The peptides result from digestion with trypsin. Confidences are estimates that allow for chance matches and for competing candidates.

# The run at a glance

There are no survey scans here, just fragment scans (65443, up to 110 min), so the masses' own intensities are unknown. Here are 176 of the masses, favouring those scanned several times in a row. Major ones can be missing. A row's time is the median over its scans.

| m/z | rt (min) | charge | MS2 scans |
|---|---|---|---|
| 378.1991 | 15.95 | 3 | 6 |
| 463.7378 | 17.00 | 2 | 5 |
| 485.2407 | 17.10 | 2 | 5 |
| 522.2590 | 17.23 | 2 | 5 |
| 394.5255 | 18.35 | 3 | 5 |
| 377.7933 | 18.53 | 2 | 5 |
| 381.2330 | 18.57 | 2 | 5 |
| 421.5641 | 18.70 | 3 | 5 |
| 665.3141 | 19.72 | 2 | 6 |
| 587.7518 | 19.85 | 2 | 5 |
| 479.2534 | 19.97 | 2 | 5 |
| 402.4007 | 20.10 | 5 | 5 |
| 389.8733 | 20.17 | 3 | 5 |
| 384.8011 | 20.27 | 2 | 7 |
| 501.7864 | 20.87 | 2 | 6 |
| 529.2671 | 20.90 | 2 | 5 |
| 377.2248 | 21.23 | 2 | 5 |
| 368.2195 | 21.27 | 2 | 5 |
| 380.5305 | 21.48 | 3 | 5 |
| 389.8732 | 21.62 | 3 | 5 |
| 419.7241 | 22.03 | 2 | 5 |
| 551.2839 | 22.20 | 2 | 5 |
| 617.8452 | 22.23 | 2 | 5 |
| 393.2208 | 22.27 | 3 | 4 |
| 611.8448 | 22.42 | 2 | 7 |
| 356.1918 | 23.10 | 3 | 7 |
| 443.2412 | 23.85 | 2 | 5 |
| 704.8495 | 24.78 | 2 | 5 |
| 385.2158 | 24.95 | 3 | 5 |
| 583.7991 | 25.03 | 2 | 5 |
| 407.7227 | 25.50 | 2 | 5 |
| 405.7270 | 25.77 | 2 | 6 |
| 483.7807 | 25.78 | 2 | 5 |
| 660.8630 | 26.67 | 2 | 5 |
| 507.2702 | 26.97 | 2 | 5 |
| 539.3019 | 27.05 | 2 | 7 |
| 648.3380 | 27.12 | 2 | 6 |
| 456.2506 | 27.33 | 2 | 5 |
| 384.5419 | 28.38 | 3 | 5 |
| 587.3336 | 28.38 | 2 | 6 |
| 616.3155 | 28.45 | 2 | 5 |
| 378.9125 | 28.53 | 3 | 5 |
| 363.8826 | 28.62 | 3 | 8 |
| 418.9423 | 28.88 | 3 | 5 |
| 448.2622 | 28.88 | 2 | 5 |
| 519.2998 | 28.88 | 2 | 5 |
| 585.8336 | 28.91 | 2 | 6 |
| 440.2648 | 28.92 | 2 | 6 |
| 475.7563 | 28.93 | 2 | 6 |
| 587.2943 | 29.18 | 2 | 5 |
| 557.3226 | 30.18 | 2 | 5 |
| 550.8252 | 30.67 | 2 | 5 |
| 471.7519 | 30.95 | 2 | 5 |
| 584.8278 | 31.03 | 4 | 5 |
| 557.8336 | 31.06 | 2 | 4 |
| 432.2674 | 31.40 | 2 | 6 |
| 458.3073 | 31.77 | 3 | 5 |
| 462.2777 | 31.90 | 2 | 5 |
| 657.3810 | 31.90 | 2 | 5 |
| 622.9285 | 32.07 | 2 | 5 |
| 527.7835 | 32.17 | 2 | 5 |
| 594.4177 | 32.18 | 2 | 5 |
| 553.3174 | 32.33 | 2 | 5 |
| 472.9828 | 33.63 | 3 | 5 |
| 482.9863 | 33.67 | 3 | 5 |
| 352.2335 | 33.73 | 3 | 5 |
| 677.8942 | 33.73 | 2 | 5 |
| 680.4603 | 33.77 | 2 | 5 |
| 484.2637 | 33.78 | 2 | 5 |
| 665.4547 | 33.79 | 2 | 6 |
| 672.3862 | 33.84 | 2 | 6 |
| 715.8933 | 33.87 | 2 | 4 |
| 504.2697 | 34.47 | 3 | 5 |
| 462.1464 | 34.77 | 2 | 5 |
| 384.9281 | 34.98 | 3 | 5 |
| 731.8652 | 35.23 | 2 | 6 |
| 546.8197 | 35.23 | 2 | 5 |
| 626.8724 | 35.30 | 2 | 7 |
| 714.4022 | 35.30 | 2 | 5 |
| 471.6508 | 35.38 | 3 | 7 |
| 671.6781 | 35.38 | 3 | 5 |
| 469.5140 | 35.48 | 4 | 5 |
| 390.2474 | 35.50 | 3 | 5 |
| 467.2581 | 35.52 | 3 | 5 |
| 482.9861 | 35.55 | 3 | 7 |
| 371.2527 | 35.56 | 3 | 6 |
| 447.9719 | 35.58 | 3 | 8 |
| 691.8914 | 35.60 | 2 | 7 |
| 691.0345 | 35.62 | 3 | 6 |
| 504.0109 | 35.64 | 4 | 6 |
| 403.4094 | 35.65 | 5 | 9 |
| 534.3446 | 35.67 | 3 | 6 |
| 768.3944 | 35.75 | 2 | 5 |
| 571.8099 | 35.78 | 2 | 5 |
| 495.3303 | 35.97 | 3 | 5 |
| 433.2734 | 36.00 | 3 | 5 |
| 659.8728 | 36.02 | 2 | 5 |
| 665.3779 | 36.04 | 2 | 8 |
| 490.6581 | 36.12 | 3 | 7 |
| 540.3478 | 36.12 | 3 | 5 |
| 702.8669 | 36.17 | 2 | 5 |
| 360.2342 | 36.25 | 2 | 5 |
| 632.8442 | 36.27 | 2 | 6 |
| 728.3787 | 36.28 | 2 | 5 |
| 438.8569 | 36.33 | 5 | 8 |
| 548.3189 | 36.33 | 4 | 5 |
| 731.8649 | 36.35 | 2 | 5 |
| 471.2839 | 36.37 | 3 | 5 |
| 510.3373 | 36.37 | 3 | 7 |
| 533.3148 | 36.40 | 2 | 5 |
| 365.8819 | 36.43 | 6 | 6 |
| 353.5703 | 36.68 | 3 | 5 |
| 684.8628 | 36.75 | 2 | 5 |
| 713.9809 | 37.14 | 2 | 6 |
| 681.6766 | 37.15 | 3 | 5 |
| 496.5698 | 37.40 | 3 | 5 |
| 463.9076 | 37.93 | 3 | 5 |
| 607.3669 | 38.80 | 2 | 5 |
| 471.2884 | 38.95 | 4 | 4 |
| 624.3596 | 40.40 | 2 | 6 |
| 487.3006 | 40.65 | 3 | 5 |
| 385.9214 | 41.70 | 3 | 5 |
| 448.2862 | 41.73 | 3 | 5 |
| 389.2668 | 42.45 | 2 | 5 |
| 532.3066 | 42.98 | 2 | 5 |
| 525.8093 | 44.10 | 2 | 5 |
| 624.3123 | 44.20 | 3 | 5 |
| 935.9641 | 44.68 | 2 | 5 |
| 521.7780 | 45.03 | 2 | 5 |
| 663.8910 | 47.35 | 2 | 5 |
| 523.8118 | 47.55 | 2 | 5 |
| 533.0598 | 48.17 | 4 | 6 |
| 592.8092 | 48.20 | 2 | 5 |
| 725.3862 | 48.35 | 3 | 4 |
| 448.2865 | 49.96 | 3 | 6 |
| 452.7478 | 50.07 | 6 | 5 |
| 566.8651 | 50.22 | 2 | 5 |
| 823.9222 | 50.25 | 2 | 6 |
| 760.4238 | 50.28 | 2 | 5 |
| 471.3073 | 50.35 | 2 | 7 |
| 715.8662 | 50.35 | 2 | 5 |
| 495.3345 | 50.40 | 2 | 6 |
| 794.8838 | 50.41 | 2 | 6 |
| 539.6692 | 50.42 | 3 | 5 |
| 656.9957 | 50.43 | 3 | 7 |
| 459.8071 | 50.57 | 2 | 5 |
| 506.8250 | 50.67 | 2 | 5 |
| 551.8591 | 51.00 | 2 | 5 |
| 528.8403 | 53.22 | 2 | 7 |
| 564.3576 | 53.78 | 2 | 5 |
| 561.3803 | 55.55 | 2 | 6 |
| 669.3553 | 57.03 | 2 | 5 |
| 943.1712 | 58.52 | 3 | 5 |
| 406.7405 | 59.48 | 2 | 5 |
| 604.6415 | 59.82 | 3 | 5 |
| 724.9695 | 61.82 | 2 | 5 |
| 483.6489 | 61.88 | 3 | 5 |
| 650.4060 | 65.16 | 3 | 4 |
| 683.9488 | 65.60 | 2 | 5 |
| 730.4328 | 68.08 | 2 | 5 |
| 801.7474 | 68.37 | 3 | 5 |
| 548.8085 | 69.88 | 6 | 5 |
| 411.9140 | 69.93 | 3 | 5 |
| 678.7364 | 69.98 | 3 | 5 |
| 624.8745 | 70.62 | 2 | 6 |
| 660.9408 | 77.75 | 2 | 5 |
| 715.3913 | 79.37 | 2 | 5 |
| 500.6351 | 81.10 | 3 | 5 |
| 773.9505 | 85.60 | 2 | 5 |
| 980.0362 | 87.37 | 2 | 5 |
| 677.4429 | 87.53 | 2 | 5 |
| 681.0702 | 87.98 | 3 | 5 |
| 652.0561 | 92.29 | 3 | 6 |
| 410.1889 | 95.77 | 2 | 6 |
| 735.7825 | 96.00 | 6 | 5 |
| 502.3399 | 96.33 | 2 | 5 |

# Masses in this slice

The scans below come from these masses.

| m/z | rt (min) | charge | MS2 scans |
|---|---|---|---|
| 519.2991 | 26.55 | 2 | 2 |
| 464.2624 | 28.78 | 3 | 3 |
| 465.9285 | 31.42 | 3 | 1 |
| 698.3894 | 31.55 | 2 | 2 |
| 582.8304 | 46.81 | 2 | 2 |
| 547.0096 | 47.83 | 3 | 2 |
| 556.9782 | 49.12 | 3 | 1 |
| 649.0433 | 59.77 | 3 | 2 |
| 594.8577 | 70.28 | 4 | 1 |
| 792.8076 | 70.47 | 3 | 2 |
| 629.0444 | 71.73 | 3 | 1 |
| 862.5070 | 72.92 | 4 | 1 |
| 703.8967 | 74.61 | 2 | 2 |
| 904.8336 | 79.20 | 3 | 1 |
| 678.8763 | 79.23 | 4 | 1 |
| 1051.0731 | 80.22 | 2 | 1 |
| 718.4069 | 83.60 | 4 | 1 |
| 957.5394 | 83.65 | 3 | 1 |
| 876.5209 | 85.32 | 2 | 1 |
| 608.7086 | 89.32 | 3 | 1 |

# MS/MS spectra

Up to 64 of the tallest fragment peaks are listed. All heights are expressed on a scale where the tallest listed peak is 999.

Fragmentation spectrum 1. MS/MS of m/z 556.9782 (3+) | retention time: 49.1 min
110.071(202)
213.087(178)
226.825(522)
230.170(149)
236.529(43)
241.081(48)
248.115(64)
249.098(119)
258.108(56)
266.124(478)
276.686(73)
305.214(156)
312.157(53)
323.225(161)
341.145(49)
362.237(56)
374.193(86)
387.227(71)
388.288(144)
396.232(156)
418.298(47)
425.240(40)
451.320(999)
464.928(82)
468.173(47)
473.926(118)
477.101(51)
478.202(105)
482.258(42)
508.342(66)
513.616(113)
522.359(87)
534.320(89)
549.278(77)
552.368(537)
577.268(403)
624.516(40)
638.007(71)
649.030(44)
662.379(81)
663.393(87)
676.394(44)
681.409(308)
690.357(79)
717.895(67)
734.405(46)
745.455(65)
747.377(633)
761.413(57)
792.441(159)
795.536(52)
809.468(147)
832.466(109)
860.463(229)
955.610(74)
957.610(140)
Ions assigned: y1 at 451.320, y2 at 552.368, y2++ at 276.686, y3 at 681.409, y4 at 809.468, b2 at 266.124, b4 at 478.202, b5 at 577.268, b6 at 690.357, b7 at 747.377, b7++ at 374.193, b8 at 860.463, y3-H2O at 663.393, y4-NH3 at 792.441, y4-H2O++ at 396.232, b2-H2O at 248.115, b2-NH3 at 249.098, a5 at 549.278, a8 at 832.466, int(PD) at 213.087, int(QE) at 258.108, int(PDV) at 312.157, int(QPD) at 341.145, int(PDVI) at 425.240, int(PDVIG) at 482.258, H immonium at 110.071, whole tag at 305.214
Ranking: {"HQPDVIGLQETK[+304.2071]": "confident, 99%"}

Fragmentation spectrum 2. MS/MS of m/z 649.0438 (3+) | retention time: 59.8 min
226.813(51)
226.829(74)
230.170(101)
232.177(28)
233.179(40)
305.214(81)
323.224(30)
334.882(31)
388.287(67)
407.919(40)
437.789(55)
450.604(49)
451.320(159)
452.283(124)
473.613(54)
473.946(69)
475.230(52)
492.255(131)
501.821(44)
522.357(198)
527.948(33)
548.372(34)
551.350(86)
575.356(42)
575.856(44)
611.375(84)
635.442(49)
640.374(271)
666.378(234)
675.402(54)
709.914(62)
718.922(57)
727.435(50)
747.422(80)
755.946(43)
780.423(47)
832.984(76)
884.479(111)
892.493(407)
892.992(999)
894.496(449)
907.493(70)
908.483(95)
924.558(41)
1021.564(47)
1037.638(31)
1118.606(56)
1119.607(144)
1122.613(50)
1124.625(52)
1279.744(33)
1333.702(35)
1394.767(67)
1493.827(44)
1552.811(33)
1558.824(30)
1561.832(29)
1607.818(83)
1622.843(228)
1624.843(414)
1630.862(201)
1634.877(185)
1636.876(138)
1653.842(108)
Ions assigned: y4 at 492.255, y5 at 924.558, y6 at 1037.638, y8 at 1279.744, y8++ at 640.374, y9 at 1394.767, y10 at 1493.827, y10++ at 747.422, b1 at 452.283, b2 at 551.350, b3 at 666.378, b4 at 780.423, b5 at 908.483, b6 at 1021.564, b7++ at 727.435, b8++ at 755.946, y4-NH3 at 475.230, b7-NH3++ at 718.922, whole tag at 305.214
Ranking: {"[+304.2071]-FVDNQLK[+304.2071]GPYR": "confident, 99%"}

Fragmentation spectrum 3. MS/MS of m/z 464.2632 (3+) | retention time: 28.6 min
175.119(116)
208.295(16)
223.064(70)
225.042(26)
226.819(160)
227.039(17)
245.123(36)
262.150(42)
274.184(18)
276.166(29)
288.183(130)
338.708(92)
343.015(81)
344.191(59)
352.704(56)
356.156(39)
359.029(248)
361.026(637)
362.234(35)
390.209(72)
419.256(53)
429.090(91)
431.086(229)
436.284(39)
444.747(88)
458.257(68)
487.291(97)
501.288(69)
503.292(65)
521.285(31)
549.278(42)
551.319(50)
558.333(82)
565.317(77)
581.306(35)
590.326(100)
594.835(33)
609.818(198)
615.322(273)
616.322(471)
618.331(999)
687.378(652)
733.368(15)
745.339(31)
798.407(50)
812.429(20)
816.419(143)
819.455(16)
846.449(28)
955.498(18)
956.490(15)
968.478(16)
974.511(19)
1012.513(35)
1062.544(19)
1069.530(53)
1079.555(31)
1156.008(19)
Ions assigned: y1 at 175.119, y2 at 262.150, y3 at 390.209, y4 at 503.292, y5 at 590.326, y6 at 687.378, y6++ at 344.191, y7 at 816.419, b1 at 362.234, b2 at 419.256, b3++ at 288.183, b4++ at 352.704, b6++ at 444.747, b7++ at 501.288, b8++ at 565.317, y2-NH3 at 245.123, y7-H2O at 798.407, y8-NH3 at 955.498, y9-NH3 at 1012.513, b3-NH3 at 558.333, precursor-H2O+++ at 458.257
Ranking: {"[+304.2071]-GGREPSLQSR": "confident, 99%"}

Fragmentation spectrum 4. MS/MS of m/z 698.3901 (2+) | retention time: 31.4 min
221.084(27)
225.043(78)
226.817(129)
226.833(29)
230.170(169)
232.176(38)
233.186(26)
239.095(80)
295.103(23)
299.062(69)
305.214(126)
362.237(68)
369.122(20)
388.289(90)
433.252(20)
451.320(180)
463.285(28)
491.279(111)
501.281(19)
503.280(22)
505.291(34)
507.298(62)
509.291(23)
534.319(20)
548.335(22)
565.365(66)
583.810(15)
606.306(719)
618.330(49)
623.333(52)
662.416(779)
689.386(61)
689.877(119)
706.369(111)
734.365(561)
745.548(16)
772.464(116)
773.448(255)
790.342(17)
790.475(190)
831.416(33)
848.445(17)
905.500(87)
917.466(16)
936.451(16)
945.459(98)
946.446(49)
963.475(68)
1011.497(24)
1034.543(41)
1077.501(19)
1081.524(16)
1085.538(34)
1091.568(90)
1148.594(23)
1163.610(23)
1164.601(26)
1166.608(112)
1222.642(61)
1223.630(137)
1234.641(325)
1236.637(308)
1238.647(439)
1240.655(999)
Ions assigned: y1 at 451.320, y2 at 565.365, y3 at 662.416, y4 at 790.475, y5 at 905.500, y6 at 1034.543, b1 at 362.237, b2 at 491.279, b3 at 606.306, b4 at 734.365, b5 at 831.416, b6 at 945.459, y2-NH3 at 548.335, y4-H2O at 772.464, y4-NH3 at 773.448, a2 at 463.285, a4 at 706.369, a6 at 917.466, precursor-H2O++ at 689.386, precursor-NH3++ at 689.877, whole tag at 305.214
Ranking: {"[+304.2071]-GEDQPNK[+304.2071]": "confident, 99%"}

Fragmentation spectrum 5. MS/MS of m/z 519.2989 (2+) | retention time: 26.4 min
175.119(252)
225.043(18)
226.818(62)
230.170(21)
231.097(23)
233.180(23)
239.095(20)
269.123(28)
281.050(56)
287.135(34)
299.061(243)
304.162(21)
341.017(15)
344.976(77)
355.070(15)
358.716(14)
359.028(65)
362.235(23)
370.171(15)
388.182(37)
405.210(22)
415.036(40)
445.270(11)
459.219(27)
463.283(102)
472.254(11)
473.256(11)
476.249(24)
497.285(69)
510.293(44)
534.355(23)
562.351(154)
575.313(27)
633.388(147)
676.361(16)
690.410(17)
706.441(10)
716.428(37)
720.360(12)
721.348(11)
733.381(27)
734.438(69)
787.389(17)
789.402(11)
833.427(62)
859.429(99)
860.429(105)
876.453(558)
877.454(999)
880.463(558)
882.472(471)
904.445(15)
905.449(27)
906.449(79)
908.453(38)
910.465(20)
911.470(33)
Ions assigned: y1 at 175.119, y2 at 304.162, y3 at 405.210, y4 at 476.249, y5 at 575.313, y6 at 676.361, b1 at 362.235, b2 at 463.283, b3 at 562.351, b4 at 633.388, b5 at 734.438, y2-NH3 at 287.135, y3-NH3 at 388.182, y4-NH3 at 459.219, b2-H2O at 445.270, b5-H2O at 716.428, a3 at 534.355, a5 at 706.441, precursor-H2O++ at 510.293
Ranking: {"[+304.2071]-GTVATER": "confident, 99%"}

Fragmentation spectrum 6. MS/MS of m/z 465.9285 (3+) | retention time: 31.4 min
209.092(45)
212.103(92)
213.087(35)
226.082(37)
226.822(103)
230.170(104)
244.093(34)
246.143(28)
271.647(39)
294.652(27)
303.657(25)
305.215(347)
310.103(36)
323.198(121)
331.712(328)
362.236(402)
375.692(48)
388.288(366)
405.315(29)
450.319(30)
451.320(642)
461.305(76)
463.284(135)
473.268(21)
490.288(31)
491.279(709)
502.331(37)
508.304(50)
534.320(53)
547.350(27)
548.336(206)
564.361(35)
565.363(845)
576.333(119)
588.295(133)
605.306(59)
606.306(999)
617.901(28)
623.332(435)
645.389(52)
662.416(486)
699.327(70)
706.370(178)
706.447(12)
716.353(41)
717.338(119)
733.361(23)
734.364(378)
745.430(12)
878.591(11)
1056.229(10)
The same neutral mass as scan 4, at another charge and at about the same time. Recurring here: that scan's b1, b2, b3, b4, y1, y2 and y3.
Ions assigned: y1 at 451.320, y2 at 565.363, y3 at 662.416, y3++ at 331.712, b1 at 362.236, b2 at 491.279, b3 at 606.306, b4 at 734.364, y2-H2O at 547.350, y2-NH3 at 548.336, y3-NH3 at 645.389, y3-NH3++ at 323.198, b2-H2O at 473.268, b3-H2O at 588.295, b4-H2O at 716.353, b4-NH3 at 717.338, a2 at 463.284, a4 at 706.370, int(PN) at 212.103, int(DQ) at 244.093, whole tag at 305.215
Ranking: {"[+304.2071]-GEDQPNK[+304.2071]": "confident, 99%"}

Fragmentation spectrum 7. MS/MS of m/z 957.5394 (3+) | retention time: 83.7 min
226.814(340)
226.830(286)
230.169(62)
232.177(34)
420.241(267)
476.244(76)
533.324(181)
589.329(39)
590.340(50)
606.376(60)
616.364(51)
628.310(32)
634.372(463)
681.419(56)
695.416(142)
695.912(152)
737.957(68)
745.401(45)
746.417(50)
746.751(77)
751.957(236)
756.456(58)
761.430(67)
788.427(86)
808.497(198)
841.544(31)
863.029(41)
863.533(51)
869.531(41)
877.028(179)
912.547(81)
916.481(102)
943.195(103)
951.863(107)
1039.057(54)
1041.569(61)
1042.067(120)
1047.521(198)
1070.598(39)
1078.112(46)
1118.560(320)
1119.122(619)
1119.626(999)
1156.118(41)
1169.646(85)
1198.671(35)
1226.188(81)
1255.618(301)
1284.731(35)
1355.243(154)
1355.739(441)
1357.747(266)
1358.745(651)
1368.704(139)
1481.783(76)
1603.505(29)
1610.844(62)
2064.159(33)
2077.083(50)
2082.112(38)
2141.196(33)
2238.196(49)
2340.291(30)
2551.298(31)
Ions assigned: y4 at 476.244, y5 at 589.329, y7 at 788.427, y8 at 916.481, y9 at 1047.521, y10 at 1118.560, y11 at 1255.618, y11++ at 628.310, y12 at 1368.704, y13 at 1481.783, y14 at 1610.844, y16++ at 1070.598, y17++ at 1119.122, y17+++ at 746.417, y18++ at 1169.646, y19++ at 1226.188, b1 at 420.241, b2 at 533.324, b3 at 634.372, b7++ at 695.416, b8++ at 751.957, b9++ at 808.497, b10++ at 877.028, b11++ at 912.547, b3-H2O at 616.364, a3 at 606.376, precursor-NH3+++ at 951.863, int(PPK[+304.2071]E) at 756.456, b7++ isotope at 695.912, y17+++ isotope at 746.751, y17++ isotope at 1119.626
Ranking: {"[+304.2071]-DLTPPK[+304.2071]EILHAMQAQITAER": "confident, 99%"}

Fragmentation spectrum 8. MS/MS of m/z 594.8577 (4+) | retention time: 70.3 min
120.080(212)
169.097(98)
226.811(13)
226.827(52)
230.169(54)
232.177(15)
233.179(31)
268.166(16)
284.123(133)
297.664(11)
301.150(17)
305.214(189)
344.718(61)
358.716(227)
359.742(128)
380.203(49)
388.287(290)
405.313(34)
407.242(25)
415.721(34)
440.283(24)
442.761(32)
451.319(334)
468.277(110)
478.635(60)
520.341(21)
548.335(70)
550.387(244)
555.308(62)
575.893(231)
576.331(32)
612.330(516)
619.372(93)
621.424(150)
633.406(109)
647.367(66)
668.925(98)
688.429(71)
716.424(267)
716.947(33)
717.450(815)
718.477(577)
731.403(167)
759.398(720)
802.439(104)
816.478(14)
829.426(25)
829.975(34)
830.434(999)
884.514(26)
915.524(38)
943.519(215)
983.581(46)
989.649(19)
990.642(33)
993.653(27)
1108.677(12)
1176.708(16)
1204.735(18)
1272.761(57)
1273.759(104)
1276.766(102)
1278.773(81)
Ions assigned: y1 at 451.319, y2 at 550.387, y3 at 621.424, y4 at 718.477, y4++ at 359.742, y5++ at 575.893, y6++ at 633.406, y7++ at 668.925, y8++ at 717.450, y8+++ at 478.635, b1 at 468.277, b2 at 555.308, b3 at 612.330, b4 at 759.398, b5 at 830.434, b6 at 943.519, b10++ at 829.975, a1 at 440.283, a4 at 731.403, a5 at 802.439, a6 at 915.524, int(PA) at 169.097, int(PAV) at 268.166, int(PAD) at 284.123, int(DK[+304.2071]-CO) at 520.341, int(DK[+304.2071]) at 548.335, int(ADK[+304.2071]) at 619.372, int(PADK[+304.2071]) at 716.424, int(PADK[+304.2071]PA) at 884.514, F immonium at 120.080, whole tag at 305.214
Ranking: {"[+304.2071]-YSGFALPADK[+304.2071]PAVK[+304.2071]": "confident, 99%"}

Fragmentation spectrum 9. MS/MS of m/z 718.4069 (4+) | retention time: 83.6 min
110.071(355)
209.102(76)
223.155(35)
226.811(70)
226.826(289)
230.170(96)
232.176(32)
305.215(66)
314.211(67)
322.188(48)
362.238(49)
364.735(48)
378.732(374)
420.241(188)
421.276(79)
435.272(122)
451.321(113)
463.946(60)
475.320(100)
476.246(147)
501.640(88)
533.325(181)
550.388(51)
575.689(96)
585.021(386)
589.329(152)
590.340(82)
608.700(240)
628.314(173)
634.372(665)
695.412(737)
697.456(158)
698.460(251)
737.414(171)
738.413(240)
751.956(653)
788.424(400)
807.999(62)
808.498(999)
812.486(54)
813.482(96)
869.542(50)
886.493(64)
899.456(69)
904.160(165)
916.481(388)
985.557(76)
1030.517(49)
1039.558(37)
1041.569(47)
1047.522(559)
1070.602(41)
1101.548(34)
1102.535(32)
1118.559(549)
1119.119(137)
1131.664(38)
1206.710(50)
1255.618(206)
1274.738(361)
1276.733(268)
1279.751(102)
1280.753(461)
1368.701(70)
The same neutral mass as scan 7, in a different charge state and at about the same time. Shared peaks include that scan's y8, y9, y10, y11, y11++, y12, y16++ and y17++.
Ions assigned: y4 at 476.246, y5 at 589.329, y7 at 788.424, y8 at 916.481, y9 at 1047.522, y10 at 1118.559, y11 at 1255.618, y11++ at 628.314, y12 at 1368.701, y16++ at 1070.602, y17++ at 1119.119, b1 at 420.241, b2 at 533.325, b3 at 634.372, b7++ at 695.412, b8++ at 751.956, b9++ at 808.498, b10+++ at 585.021, b11+++ at 608.700, y8-NH3 at 899.456, int(HA) at 209.102, int(LHA) at 322.188, int(ILHA) at 435.272, int(PPK[+304.2071]EI) at 869.542, H immonium at 110.071, whole tag at 305.215
Ranking: {"[+304.2071]-DLTPPK[+304.2071]EILHAMQAQITAER": "confident, 99%"}

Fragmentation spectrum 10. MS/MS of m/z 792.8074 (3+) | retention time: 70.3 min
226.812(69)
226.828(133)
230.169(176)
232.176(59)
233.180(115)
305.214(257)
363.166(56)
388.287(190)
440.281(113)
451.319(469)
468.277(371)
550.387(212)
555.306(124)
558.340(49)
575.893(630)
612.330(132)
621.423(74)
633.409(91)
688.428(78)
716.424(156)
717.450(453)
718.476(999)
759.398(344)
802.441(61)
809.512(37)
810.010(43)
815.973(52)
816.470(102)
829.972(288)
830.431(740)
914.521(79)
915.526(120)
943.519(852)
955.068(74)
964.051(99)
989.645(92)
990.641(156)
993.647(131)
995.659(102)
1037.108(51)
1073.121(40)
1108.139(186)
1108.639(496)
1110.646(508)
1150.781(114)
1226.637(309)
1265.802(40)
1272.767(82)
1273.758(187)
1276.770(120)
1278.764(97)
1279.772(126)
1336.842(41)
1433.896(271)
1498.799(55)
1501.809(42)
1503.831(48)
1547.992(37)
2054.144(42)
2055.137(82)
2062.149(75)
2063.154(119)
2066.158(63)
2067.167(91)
Same neutral mass as scan 8, at another charge and at about the same time. Shared peaks include scan 8's b10++, y1, y2, y3, y4, y5++, y6++ and y8++.
Ions assigned: y1 at 451.319, y2 at 550.387, y3 at 621.423, y4 at 718.476, y5 at 1150.781, y5++ at 575.893, y6 at 1265.802, y6++ at 633.409, y7 at 1336.842, y8 at 1433.896, y8++ at 717.450, y10++ at 809.512, y13++ at 955.068, b1 at 468.277, b2 at 555.306, b3 at 612.330, b4 at 759.398, b5 at 830.431, b6 at 943.519, b9 at 1226.637, b10++ at 829.972, a1 at 440.281, a5 at 802.441, a6 at 915.526, int(SGFA) at 363.166, int(PADK[+304.2071]) at 716.424, whole tag at 305.214, y10++ isotope at 810.010
Ranking: {"[+304.2071]-YSGFALPADK[+304.2071]PAVK[+304.2071]": "confident, 99%"}

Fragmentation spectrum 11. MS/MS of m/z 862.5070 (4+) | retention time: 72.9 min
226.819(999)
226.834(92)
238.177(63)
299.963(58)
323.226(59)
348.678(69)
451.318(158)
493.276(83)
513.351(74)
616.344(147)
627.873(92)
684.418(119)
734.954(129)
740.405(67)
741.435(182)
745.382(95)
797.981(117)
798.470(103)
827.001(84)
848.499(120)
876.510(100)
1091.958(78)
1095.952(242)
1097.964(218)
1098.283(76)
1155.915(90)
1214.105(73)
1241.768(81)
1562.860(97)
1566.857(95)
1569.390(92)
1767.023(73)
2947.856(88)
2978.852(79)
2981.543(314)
Ions assigned: y1 at 451.318, y4++ at 513.351, y6 at 1241.768, y8++ at 734.954, y11++ at 876.510, b6++ at 627.873, b7++ at 684.418, b8++ at 741.435, b9++ at 797.981, b10++ at 848.499
Ranking: {"[+304.2071]-MLK[+304.2071]ESGLNITPADNLTDAAK[+304.2071]K[+304.2071]": "fairly confident, 90%"}

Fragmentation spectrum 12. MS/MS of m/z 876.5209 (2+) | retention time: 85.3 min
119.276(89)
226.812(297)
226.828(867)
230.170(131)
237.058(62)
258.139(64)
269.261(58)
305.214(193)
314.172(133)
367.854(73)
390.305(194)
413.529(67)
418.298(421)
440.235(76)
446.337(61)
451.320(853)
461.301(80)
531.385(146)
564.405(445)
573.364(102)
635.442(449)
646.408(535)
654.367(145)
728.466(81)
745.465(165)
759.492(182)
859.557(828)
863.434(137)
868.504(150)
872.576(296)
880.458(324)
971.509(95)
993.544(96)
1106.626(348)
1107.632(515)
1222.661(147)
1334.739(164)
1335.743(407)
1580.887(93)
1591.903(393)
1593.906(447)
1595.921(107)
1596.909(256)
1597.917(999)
Ions assigned: y3 at 440.235, y5 at 654.367, y7 at 880.458, y8 at 993.544, y9 at 1106.626, y11 at 1334.739, b1 at 418.298, b2 at 531.385, b3 at 646.408, b4 at 759.492, b5 at 872.576, y7-NH3 at 863.434, a1 at 390.305, whole tag at 305.214
Ranking: {"[+304.2071]-ILDIIPETLHQR": "confident, 99%"}

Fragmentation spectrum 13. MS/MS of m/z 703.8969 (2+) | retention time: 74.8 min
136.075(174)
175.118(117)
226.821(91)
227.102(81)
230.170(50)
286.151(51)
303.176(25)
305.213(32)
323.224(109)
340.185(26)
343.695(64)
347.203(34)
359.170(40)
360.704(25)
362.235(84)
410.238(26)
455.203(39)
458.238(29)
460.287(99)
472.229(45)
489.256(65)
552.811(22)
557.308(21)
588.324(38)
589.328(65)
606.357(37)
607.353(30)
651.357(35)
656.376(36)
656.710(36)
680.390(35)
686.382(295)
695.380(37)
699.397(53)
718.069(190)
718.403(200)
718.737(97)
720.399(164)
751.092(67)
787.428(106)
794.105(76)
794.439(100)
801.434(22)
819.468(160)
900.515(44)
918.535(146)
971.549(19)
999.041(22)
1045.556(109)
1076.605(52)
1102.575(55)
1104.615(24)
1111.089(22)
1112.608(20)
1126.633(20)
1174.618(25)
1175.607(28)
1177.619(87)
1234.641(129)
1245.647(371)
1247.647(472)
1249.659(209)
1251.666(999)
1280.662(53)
Ions assigned: y1 at 175.118, y2 at 303.176, y3 at 489.256, y4 at 588.324, y6 at 801.434, y8 at 1045.556, b1 at 362.235, b3 at 606.357, b4 at 720.399, b5 at 819.468, b6 at 918.535, b7 at 1104.615, y2-NH3 at 286.151, y3-NH3 at 472.229, precursor-NH3++ at 695.380, whole tag at 305.213
Ranking: {"[+304.2071]-GPFNVVWQR": "confident, 99%"}

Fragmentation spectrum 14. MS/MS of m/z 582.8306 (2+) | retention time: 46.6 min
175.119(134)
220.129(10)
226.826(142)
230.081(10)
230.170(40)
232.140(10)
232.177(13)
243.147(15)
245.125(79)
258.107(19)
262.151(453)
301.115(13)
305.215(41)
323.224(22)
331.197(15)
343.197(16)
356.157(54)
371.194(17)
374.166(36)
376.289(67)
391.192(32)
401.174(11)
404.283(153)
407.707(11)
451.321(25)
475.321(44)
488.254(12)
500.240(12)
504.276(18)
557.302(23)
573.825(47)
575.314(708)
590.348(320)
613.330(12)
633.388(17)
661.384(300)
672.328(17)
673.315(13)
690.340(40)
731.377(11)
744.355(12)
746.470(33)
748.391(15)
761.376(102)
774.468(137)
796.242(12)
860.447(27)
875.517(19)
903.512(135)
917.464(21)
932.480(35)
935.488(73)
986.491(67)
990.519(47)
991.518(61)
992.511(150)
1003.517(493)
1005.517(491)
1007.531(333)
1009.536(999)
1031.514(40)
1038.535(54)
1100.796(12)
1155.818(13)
Ions assigned: y1 at 175.119, y2 at 262.151, y3 at 391.192, y4 at 504.276, y5 at 575.314, y6 at 690.340, y7 at 761.376, b1 at 404.283, b2 at 475.321, b3 at 590.348, b4 at 661.384, b5 at 774.468, b6 at 903.512, y2-NH3 at 245.125, y3-NH3 at 374.166, y5-H2O at 557.302, y6-H2O at 672.328, y6-NH3 at 673.315, y7-NH3 at 744.355, a1 at 376.289, a4 at 633.388, a5 at 746.470, a6 at 875.517, precursor-H2O++ at 573.825, int(ADA) at 258.107, int(ADAI) at 371.194, whole tag at 305.215
Ranking: {"[+304.2071]-VADAIESR": "confident, 99%"}

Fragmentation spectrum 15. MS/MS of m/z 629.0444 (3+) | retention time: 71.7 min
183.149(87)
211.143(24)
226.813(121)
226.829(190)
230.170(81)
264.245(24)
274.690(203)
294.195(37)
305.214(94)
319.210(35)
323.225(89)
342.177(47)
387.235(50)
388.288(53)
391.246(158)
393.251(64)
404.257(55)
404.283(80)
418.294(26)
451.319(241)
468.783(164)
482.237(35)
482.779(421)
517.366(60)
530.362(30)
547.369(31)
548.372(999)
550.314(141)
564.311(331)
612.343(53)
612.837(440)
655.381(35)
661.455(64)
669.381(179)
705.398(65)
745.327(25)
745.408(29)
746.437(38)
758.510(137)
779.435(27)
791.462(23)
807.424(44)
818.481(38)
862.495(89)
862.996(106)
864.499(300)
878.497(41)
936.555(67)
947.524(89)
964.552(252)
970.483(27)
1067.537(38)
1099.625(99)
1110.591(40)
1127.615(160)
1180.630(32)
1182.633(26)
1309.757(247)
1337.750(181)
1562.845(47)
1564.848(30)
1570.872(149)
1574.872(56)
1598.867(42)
Ions assigned: y1 at 451.319, y2 at 548.372, y2++ at 274.690, y3 at 661.455, y4 at 758.510, b5 at 964.552, b5++ at 482.779, b6 at 1127.615, b6++ at 564.311, b7++ at 612.837, b8 at 1337.750, b8++ at 669.381, y2-H2O at 530.362, b3-NH3 at 705.398, b4-NH3 at 818.481, b5-NH3 at 947.524, b6-NH3 at 1110.591, a5 at 936.555, a6 at 1099.625, a8 at 1309.757, int(PL-CO) at 183.149, int(PL) at 211.143, whole tag at 305.214
Ranking: {"[+304.2071]-RFNLEYPLPK[+304.2071]": "confident, 99%"}

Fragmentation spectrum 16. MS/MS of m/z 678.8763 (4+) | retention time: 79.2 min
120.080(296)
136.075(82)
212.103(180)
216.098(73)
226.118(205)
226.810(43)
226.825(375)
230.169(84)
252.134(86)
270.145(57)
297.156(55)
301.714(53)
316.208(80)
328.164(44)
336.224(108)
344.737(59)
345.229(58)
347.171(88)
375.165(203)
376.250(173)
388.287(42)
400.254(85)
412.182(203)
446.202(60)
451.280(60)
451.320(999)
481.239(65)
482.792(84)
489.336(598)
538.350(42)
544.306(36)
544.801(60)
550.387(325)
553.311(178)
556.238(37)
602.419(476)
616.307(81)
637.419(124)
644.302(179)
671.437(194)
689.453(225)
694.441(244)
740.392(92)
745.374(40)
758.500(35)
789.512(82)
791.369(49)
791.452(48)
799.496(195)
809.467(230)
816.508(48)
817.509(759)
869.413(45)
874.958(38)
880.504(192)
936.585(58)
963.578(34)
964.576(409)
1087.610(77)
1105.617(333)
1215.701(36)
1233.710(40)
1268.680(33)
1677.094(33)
Ions assigned: y1 at 451.320, y2 at 550.387, y3 at 637.419, y4 at 694.441, y5 at 809.467, y6 at 880.504, y8 at 1105.617, y8++ at 553.311, y9 at 1268.680, y11++ at 740.392, y14++ at 874.958, b1 at 376.250, b2 at 489.336, b3 at 602.419, b4 at 689.453, b5 at 817.509, b6 at 964.576, b9 at 1233.710, y5-H2O at 791.452, y8-H2O at 1087.610, y8-H2O++ at 544.306, y8-NH3++ at 544.801, b4-H2O at 671.437, b5-H2O at 799.496, b9-H2O at 1215.701, a5 at 789.512, a6 at 936.585, int(PN) at 212.103, int(SQ) at 216.098, int(PQ) at 226.118, int(PTA-H2O) at 252.134, int(PTA) at 270.145, int(PQA) at 297.156, int(PNY) at 375.165, int(PQAD) at 412.182, int(APNY) at 446.202, int(PTAPN) at 481.239, int(PQADGS) at 556.238, int(PTAPNY) at 644.302, F immonium at 120.080, Y immonium at 136.075
Ranking: {"[+304.2071]-ALLSQFPTAPNYPQADGSVK[+304.2071]": "confident, 99%"}

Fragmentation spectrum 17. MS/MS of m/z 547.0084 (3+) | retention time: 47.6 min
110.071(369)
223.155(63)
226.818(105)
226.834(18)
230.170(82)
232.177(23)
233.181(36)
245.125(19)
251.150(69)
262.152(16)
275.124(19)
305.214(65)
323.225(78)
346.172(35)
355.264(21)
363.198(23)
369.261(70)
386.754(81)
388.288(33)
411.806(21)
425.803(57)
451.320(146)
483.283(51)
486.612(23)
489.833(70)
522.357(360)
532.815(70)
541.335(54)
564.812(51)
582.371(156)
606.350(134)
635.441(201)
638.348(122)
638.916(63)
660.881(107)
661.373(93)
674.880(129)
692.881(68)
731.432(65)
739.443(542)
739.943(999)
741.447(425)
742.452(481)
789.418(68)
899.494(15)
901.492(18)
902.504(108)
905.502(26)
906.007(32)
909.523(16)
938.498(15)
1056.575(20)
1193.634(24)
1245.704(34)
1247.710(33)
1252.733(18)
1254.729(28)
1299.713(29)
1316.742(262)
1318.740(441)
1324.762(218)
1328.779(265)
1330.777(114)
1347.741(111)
Ions assigned: y2 at 262.152, y3 at 363.198, y7 at 789.418, y8 at 902.504, b1++ at 369.261, b2++ at 425.803, b3++ at 489.833, b5++ at 582.371, b6++ at 638.916, y2-NH3 at 245.125, y3-NH3 at 346.172, precursor-NH3+++ at 541.335, whole tag at 305.214
Ranking: {"[+304.2071]-K[+304.2071]LQNAITSR": "fairly confident, 90%"}

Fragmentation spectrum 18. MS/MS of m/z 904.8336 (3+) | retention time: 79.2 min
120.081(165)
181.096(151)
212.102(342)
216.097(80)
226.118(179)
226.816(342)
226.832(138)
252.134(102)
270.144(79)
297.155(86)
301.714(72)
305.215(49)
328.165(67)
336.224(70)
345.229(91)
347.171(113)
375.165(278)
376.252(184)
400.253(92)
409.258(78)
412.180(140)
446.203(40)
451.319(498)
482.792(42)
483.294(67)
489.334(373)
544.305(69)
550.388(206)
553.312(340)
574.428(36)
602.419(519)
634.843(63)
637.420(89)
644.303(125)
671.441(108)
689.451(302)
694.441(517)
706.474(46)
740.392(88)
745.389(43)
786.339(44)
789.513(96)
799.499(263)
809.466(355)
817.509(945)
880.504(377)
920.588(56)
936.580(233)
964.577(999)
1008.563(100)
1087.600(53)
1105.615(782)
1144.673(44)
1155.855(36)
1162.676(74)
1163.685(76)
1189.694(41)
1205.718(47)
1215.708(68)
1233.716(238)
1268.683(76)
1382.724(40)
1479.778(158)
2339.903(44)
Same neutral mass as scan 16, at another charge and at about the same time. Shared peaks include scan 16's y3, y4, y5, y6, y8, y8++, y9 and y11++.
Ions assigned: y1 at 451.319, y2 at 550.388, y3 at 637.420, y4 at 694.441, y5 at 809.466, y6 at 880.504, y7 at 1008.563, y8 at 1105.615, y8++ at 553.312, y9 at 1268.683, y9++ at 634.843, y10 at 1382.724, y11 at 1479.778, y11++ at 740.392, b1 at 376.252, b2 at 489.334, b3 at 602.419, b4 at 689.451, b5 at 817.509, b6 at 964.577, b8 at 1162.676, b9 at 1233.716, y8-H2O at 1087.600, y8-H2O++ at 544.305, b4-H2O at 671.441, b5-H2O at 799.499, b8-H2O at 1144.673, b9-H2O at 1215.708, a3 at 574.428, a5 at 789.513, a6 at 936.580, a9 at 1205.718, int(PN) at 212.102, int(SQ) at 216.097, int(PQ) at 226.118, int(PTA-H2O) at 252.134, int(PTA) at 270.144, int(PQA) at 297.155, int(PNY) at 375.165, int(PQAD) at 412.180, int(APNY) at 446.203, int(PTAPNY) at 644.303, F immonium at 120.081, whole tag at 305.215, b8 isotope at 1163.685
Ranking: {"[+304.2071]-ALLSQFPTAPNYPQADGSVK[+304.2071]": "confident, 99%"}

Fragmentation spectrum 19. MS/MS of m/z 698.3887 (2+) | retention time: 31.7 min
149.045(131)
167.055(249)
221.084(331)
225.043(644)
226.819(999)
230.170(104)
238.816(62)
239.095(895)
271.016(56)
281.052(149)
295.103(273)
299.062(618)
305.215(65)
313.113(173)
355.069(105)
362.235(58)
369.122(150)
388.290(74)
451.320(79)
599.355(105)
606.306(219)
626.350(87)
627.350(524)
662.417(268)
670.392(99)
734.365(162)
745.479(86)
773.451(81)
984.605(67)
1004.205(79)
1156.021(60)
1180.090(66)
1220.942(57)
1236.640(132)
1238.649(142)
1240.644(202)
Same neutral mass as scan 6, at another charge and at about the same time. The peaks in common include scan 6's b1, b3, b4, y1 and y3.
Ions assigned: y1 at 451.320, y3 at 662.417, b1 at 362.235, b3 at 606.306, b4 at 734.365, y4-NH3 at 773.451, whole tag at 305.215
Ranking: {"[+304.2071]-GEDQPNK[+304.2071]": "fairly confident, 90%"}

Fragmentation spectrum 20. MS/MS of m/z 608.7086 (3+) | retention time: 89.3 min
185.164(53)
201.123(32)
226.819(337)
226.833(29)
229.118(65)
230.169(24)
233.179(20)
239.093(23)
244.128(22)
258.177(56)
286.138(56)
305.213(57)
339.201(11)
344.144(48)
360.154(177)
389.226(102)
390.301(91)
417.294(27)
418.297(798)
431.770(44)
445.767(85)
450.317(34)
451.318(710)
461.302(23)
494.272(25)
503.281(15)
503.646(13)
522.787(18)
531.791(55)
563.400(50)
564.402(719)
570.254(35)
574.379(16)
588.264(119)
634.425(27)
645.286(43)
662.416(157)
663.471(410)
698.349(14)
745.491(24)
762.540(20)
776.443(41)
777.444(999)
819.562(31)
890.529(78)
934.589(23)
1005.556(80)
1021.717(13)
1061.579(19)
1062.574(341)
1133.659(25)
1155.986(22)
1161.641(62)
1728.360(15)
Ions assigned: y1 at 451.318, y2 at 564.402, y3 at 663.471, y4 at 762.540, y5 at 819.562, y6 at 934.589, b1 at 418.297, b3 at 662.416, b4 at 777.444, b5 at 890.529, b6 at 1005.556, b7 at 1062.574, b8 at 1161.641, a1 at 390.301, a3 at 634.425, int(DI-CO) at 201.123, int(DI) at 229.118, int(IDG) at 286.138, int(DID) at 344.144, int(PFD) at 360.154, int(PFDID) at 588.264, int(PFDIDG) at 645.286, whole tag at 305.213
Ranking: {"[+304.2071]-LPFDIDGVVIK[+304.2071]": "confident, 99%"}

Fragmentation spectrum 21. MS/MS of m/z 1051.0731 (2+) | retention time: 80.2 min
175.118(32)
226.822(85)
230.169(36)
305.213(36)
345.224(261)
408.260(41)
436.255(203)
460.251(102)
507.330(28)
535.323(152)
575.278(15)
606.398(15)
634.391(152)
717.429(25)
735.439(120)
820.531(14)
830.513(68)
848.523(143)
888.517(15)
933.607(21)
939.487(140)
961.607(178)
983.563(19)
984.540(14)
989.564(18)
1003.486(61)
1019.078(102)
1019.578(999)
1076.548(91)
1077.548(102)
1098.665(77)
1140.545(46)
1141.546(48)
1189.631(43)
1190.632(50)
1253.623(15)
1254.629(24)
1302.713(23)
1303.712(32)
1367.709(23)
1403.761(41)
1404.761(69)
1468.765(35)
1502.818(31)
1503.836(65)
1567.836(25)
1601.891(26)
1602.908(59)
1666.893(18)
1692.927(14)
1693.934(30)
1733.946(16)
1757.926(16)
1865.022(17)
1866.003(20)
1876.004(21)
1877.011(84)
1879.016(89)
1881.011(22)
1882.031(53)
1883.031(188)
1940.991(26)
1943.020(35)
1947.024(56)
Ions assigned: y1 at 175.118, y3 at 345.224, y4 at 460.251, y5 at 575.278, y9 at 1003.486, y10 at 1140.545, y11 at 1253.623, b1 at 436.255, b2 at 535.323, b3 at 634.391, b4 at 735.439, b5 at 848.523, b6 at 961.607, b7 at 1098.665, y9-CH4SO at 939.487, y10-CH4SO at 1076.548, y11-CH4SO at 1189.631, y12-CH4SO at 1302.713, y13-CH4SO at 1403.761, y15-CH4SO at 1601.891, b4-H2O at 717.429, b5-H2O at 830.513, b13-CH4SO at 1692.927, a1 at 408.260, a2 at 507.330, a3 at 606.398, a5 at 820.531, a6 at 933.607, precursor-CH4SO++ at 1019.078, whole tag at 305.213, y10-CH4SO isotope at 1077.548, y10 isotope at 1141.546, y11-CH4SO isotope at 1190.632, y12-CH4SO isotope at 1303.712, y13-CH4SO isotope at 1404.761
Ranking: {"[+304.2071]-MVVTLIHPIAM[+15.9949]DDGLR": "confident, 99%"}

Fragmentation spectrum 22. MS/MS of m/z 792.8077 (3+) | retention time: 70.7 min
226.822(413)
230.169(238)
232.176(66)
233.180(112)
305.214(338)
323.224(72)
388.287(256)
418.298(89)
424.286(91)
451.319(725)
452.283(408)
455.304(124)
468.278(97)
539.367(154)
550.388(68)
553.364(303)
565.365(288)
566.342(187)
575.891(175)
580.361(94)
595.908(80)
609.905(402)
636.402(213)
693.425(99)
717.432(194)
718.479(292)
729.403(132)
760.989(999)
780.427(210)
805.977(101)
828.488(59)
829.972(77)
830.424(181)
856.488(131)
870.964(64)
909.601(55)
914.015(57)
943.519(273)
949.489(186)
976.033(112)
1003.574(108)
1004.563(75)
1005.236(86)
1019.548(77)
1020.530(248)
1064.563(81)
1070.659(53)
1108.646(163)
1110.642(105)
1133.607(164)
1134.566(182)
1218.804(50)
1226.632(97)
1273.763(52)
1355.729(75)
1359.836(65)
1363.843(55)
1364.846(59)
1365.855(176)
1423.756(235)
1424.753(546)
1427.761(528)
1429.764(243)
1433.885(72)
The same neutral mass as scan 8, at another charge and at about the same time. The peaks in common include scan 8's b1, b5, b6, b10++, y1, y2, y4 and y5++.
Ions assigned: y1 at 451.319, y2 at 550.388, y4 at 718.479, y5++ at 575.891, y8 at 1433.885, b1 at 468.278, b5 at 830.424, b6 at 943.519, b9 at 1226.632, b10++ at 829.972, b12++ at 914.015, whole tag at 305.214
Ranking: {"[+304.2071]-YSGFALPADK[+304.2071]PAVK[+304.2071]": "confident, 99%"}

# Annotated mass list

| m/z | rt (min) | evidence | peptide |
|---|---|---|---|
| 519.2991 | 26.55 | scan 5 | [+304.2071]-GTVATER |
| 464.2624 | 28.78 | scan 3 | [+304.2071]-GGREPSLQSR |
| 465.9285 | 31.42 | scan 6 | [+304.2071]-GEDQPNK[+304.2071] |
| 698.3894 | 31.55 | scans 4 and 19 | [+304.2071]-GEDQPNK[+304.2071] |
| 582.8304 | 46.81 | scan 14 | [+304.2071]-VADAIESR |
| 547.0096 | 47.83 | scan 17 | [+304.2071]-K[+304.2071]LQNAITSR |
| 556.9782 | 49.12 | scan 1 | HQPDVIGLQETK[+304.2071] |
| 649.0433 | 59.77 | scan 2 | [+304.2071]-FVDNQLK[+304.2071]GPYR |
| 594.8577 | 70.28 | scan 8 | [+304.2071]-YSGFALPADK[+304.2071]PAVK[+304.2071] |
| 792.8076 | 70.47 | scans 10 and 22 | [+304.2071]-YSGFALPADK[+304.2071]PAVK[+304.2071] |
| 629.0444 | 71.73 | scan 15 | [+304.2071]-RFNLEYPLPK[+304.2071] |
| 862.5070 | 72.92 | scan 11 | [+304.2071]-MLK[+304.2071]ESGLNITPADNLTDAAK[+304.2071]K[+304.2071] |
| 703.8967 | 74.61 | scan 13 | [+304.2071]-GPFNVVWQR |
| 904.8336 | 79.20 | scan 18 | [+304.2071]-ALLSQFPTAPNYPQADGSVK[+304.2071] |
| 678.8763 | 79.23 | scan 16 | [+304.2071]-ALLSQFPTAPNYPQADGSVK[+304.2071] |
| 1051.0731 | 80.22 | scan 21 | [+304.2071]-MVVTLIHPIAM[+15.9949]DDGLR |
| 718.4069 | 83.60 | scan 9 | [+304.2071]-DLTPPK[+304.2071]EILHAMQAQITAER |
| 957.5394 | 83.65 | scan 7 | [+304.2071]-DLTPPK[+304.2071]EILHAMQAQITAER |
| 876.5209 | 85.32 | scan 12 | [+304.2071]-ILDIIPETLHQR |
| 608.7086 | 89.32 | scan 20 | [+304.2071]-LPFDIDGVVIK[+304.2071] |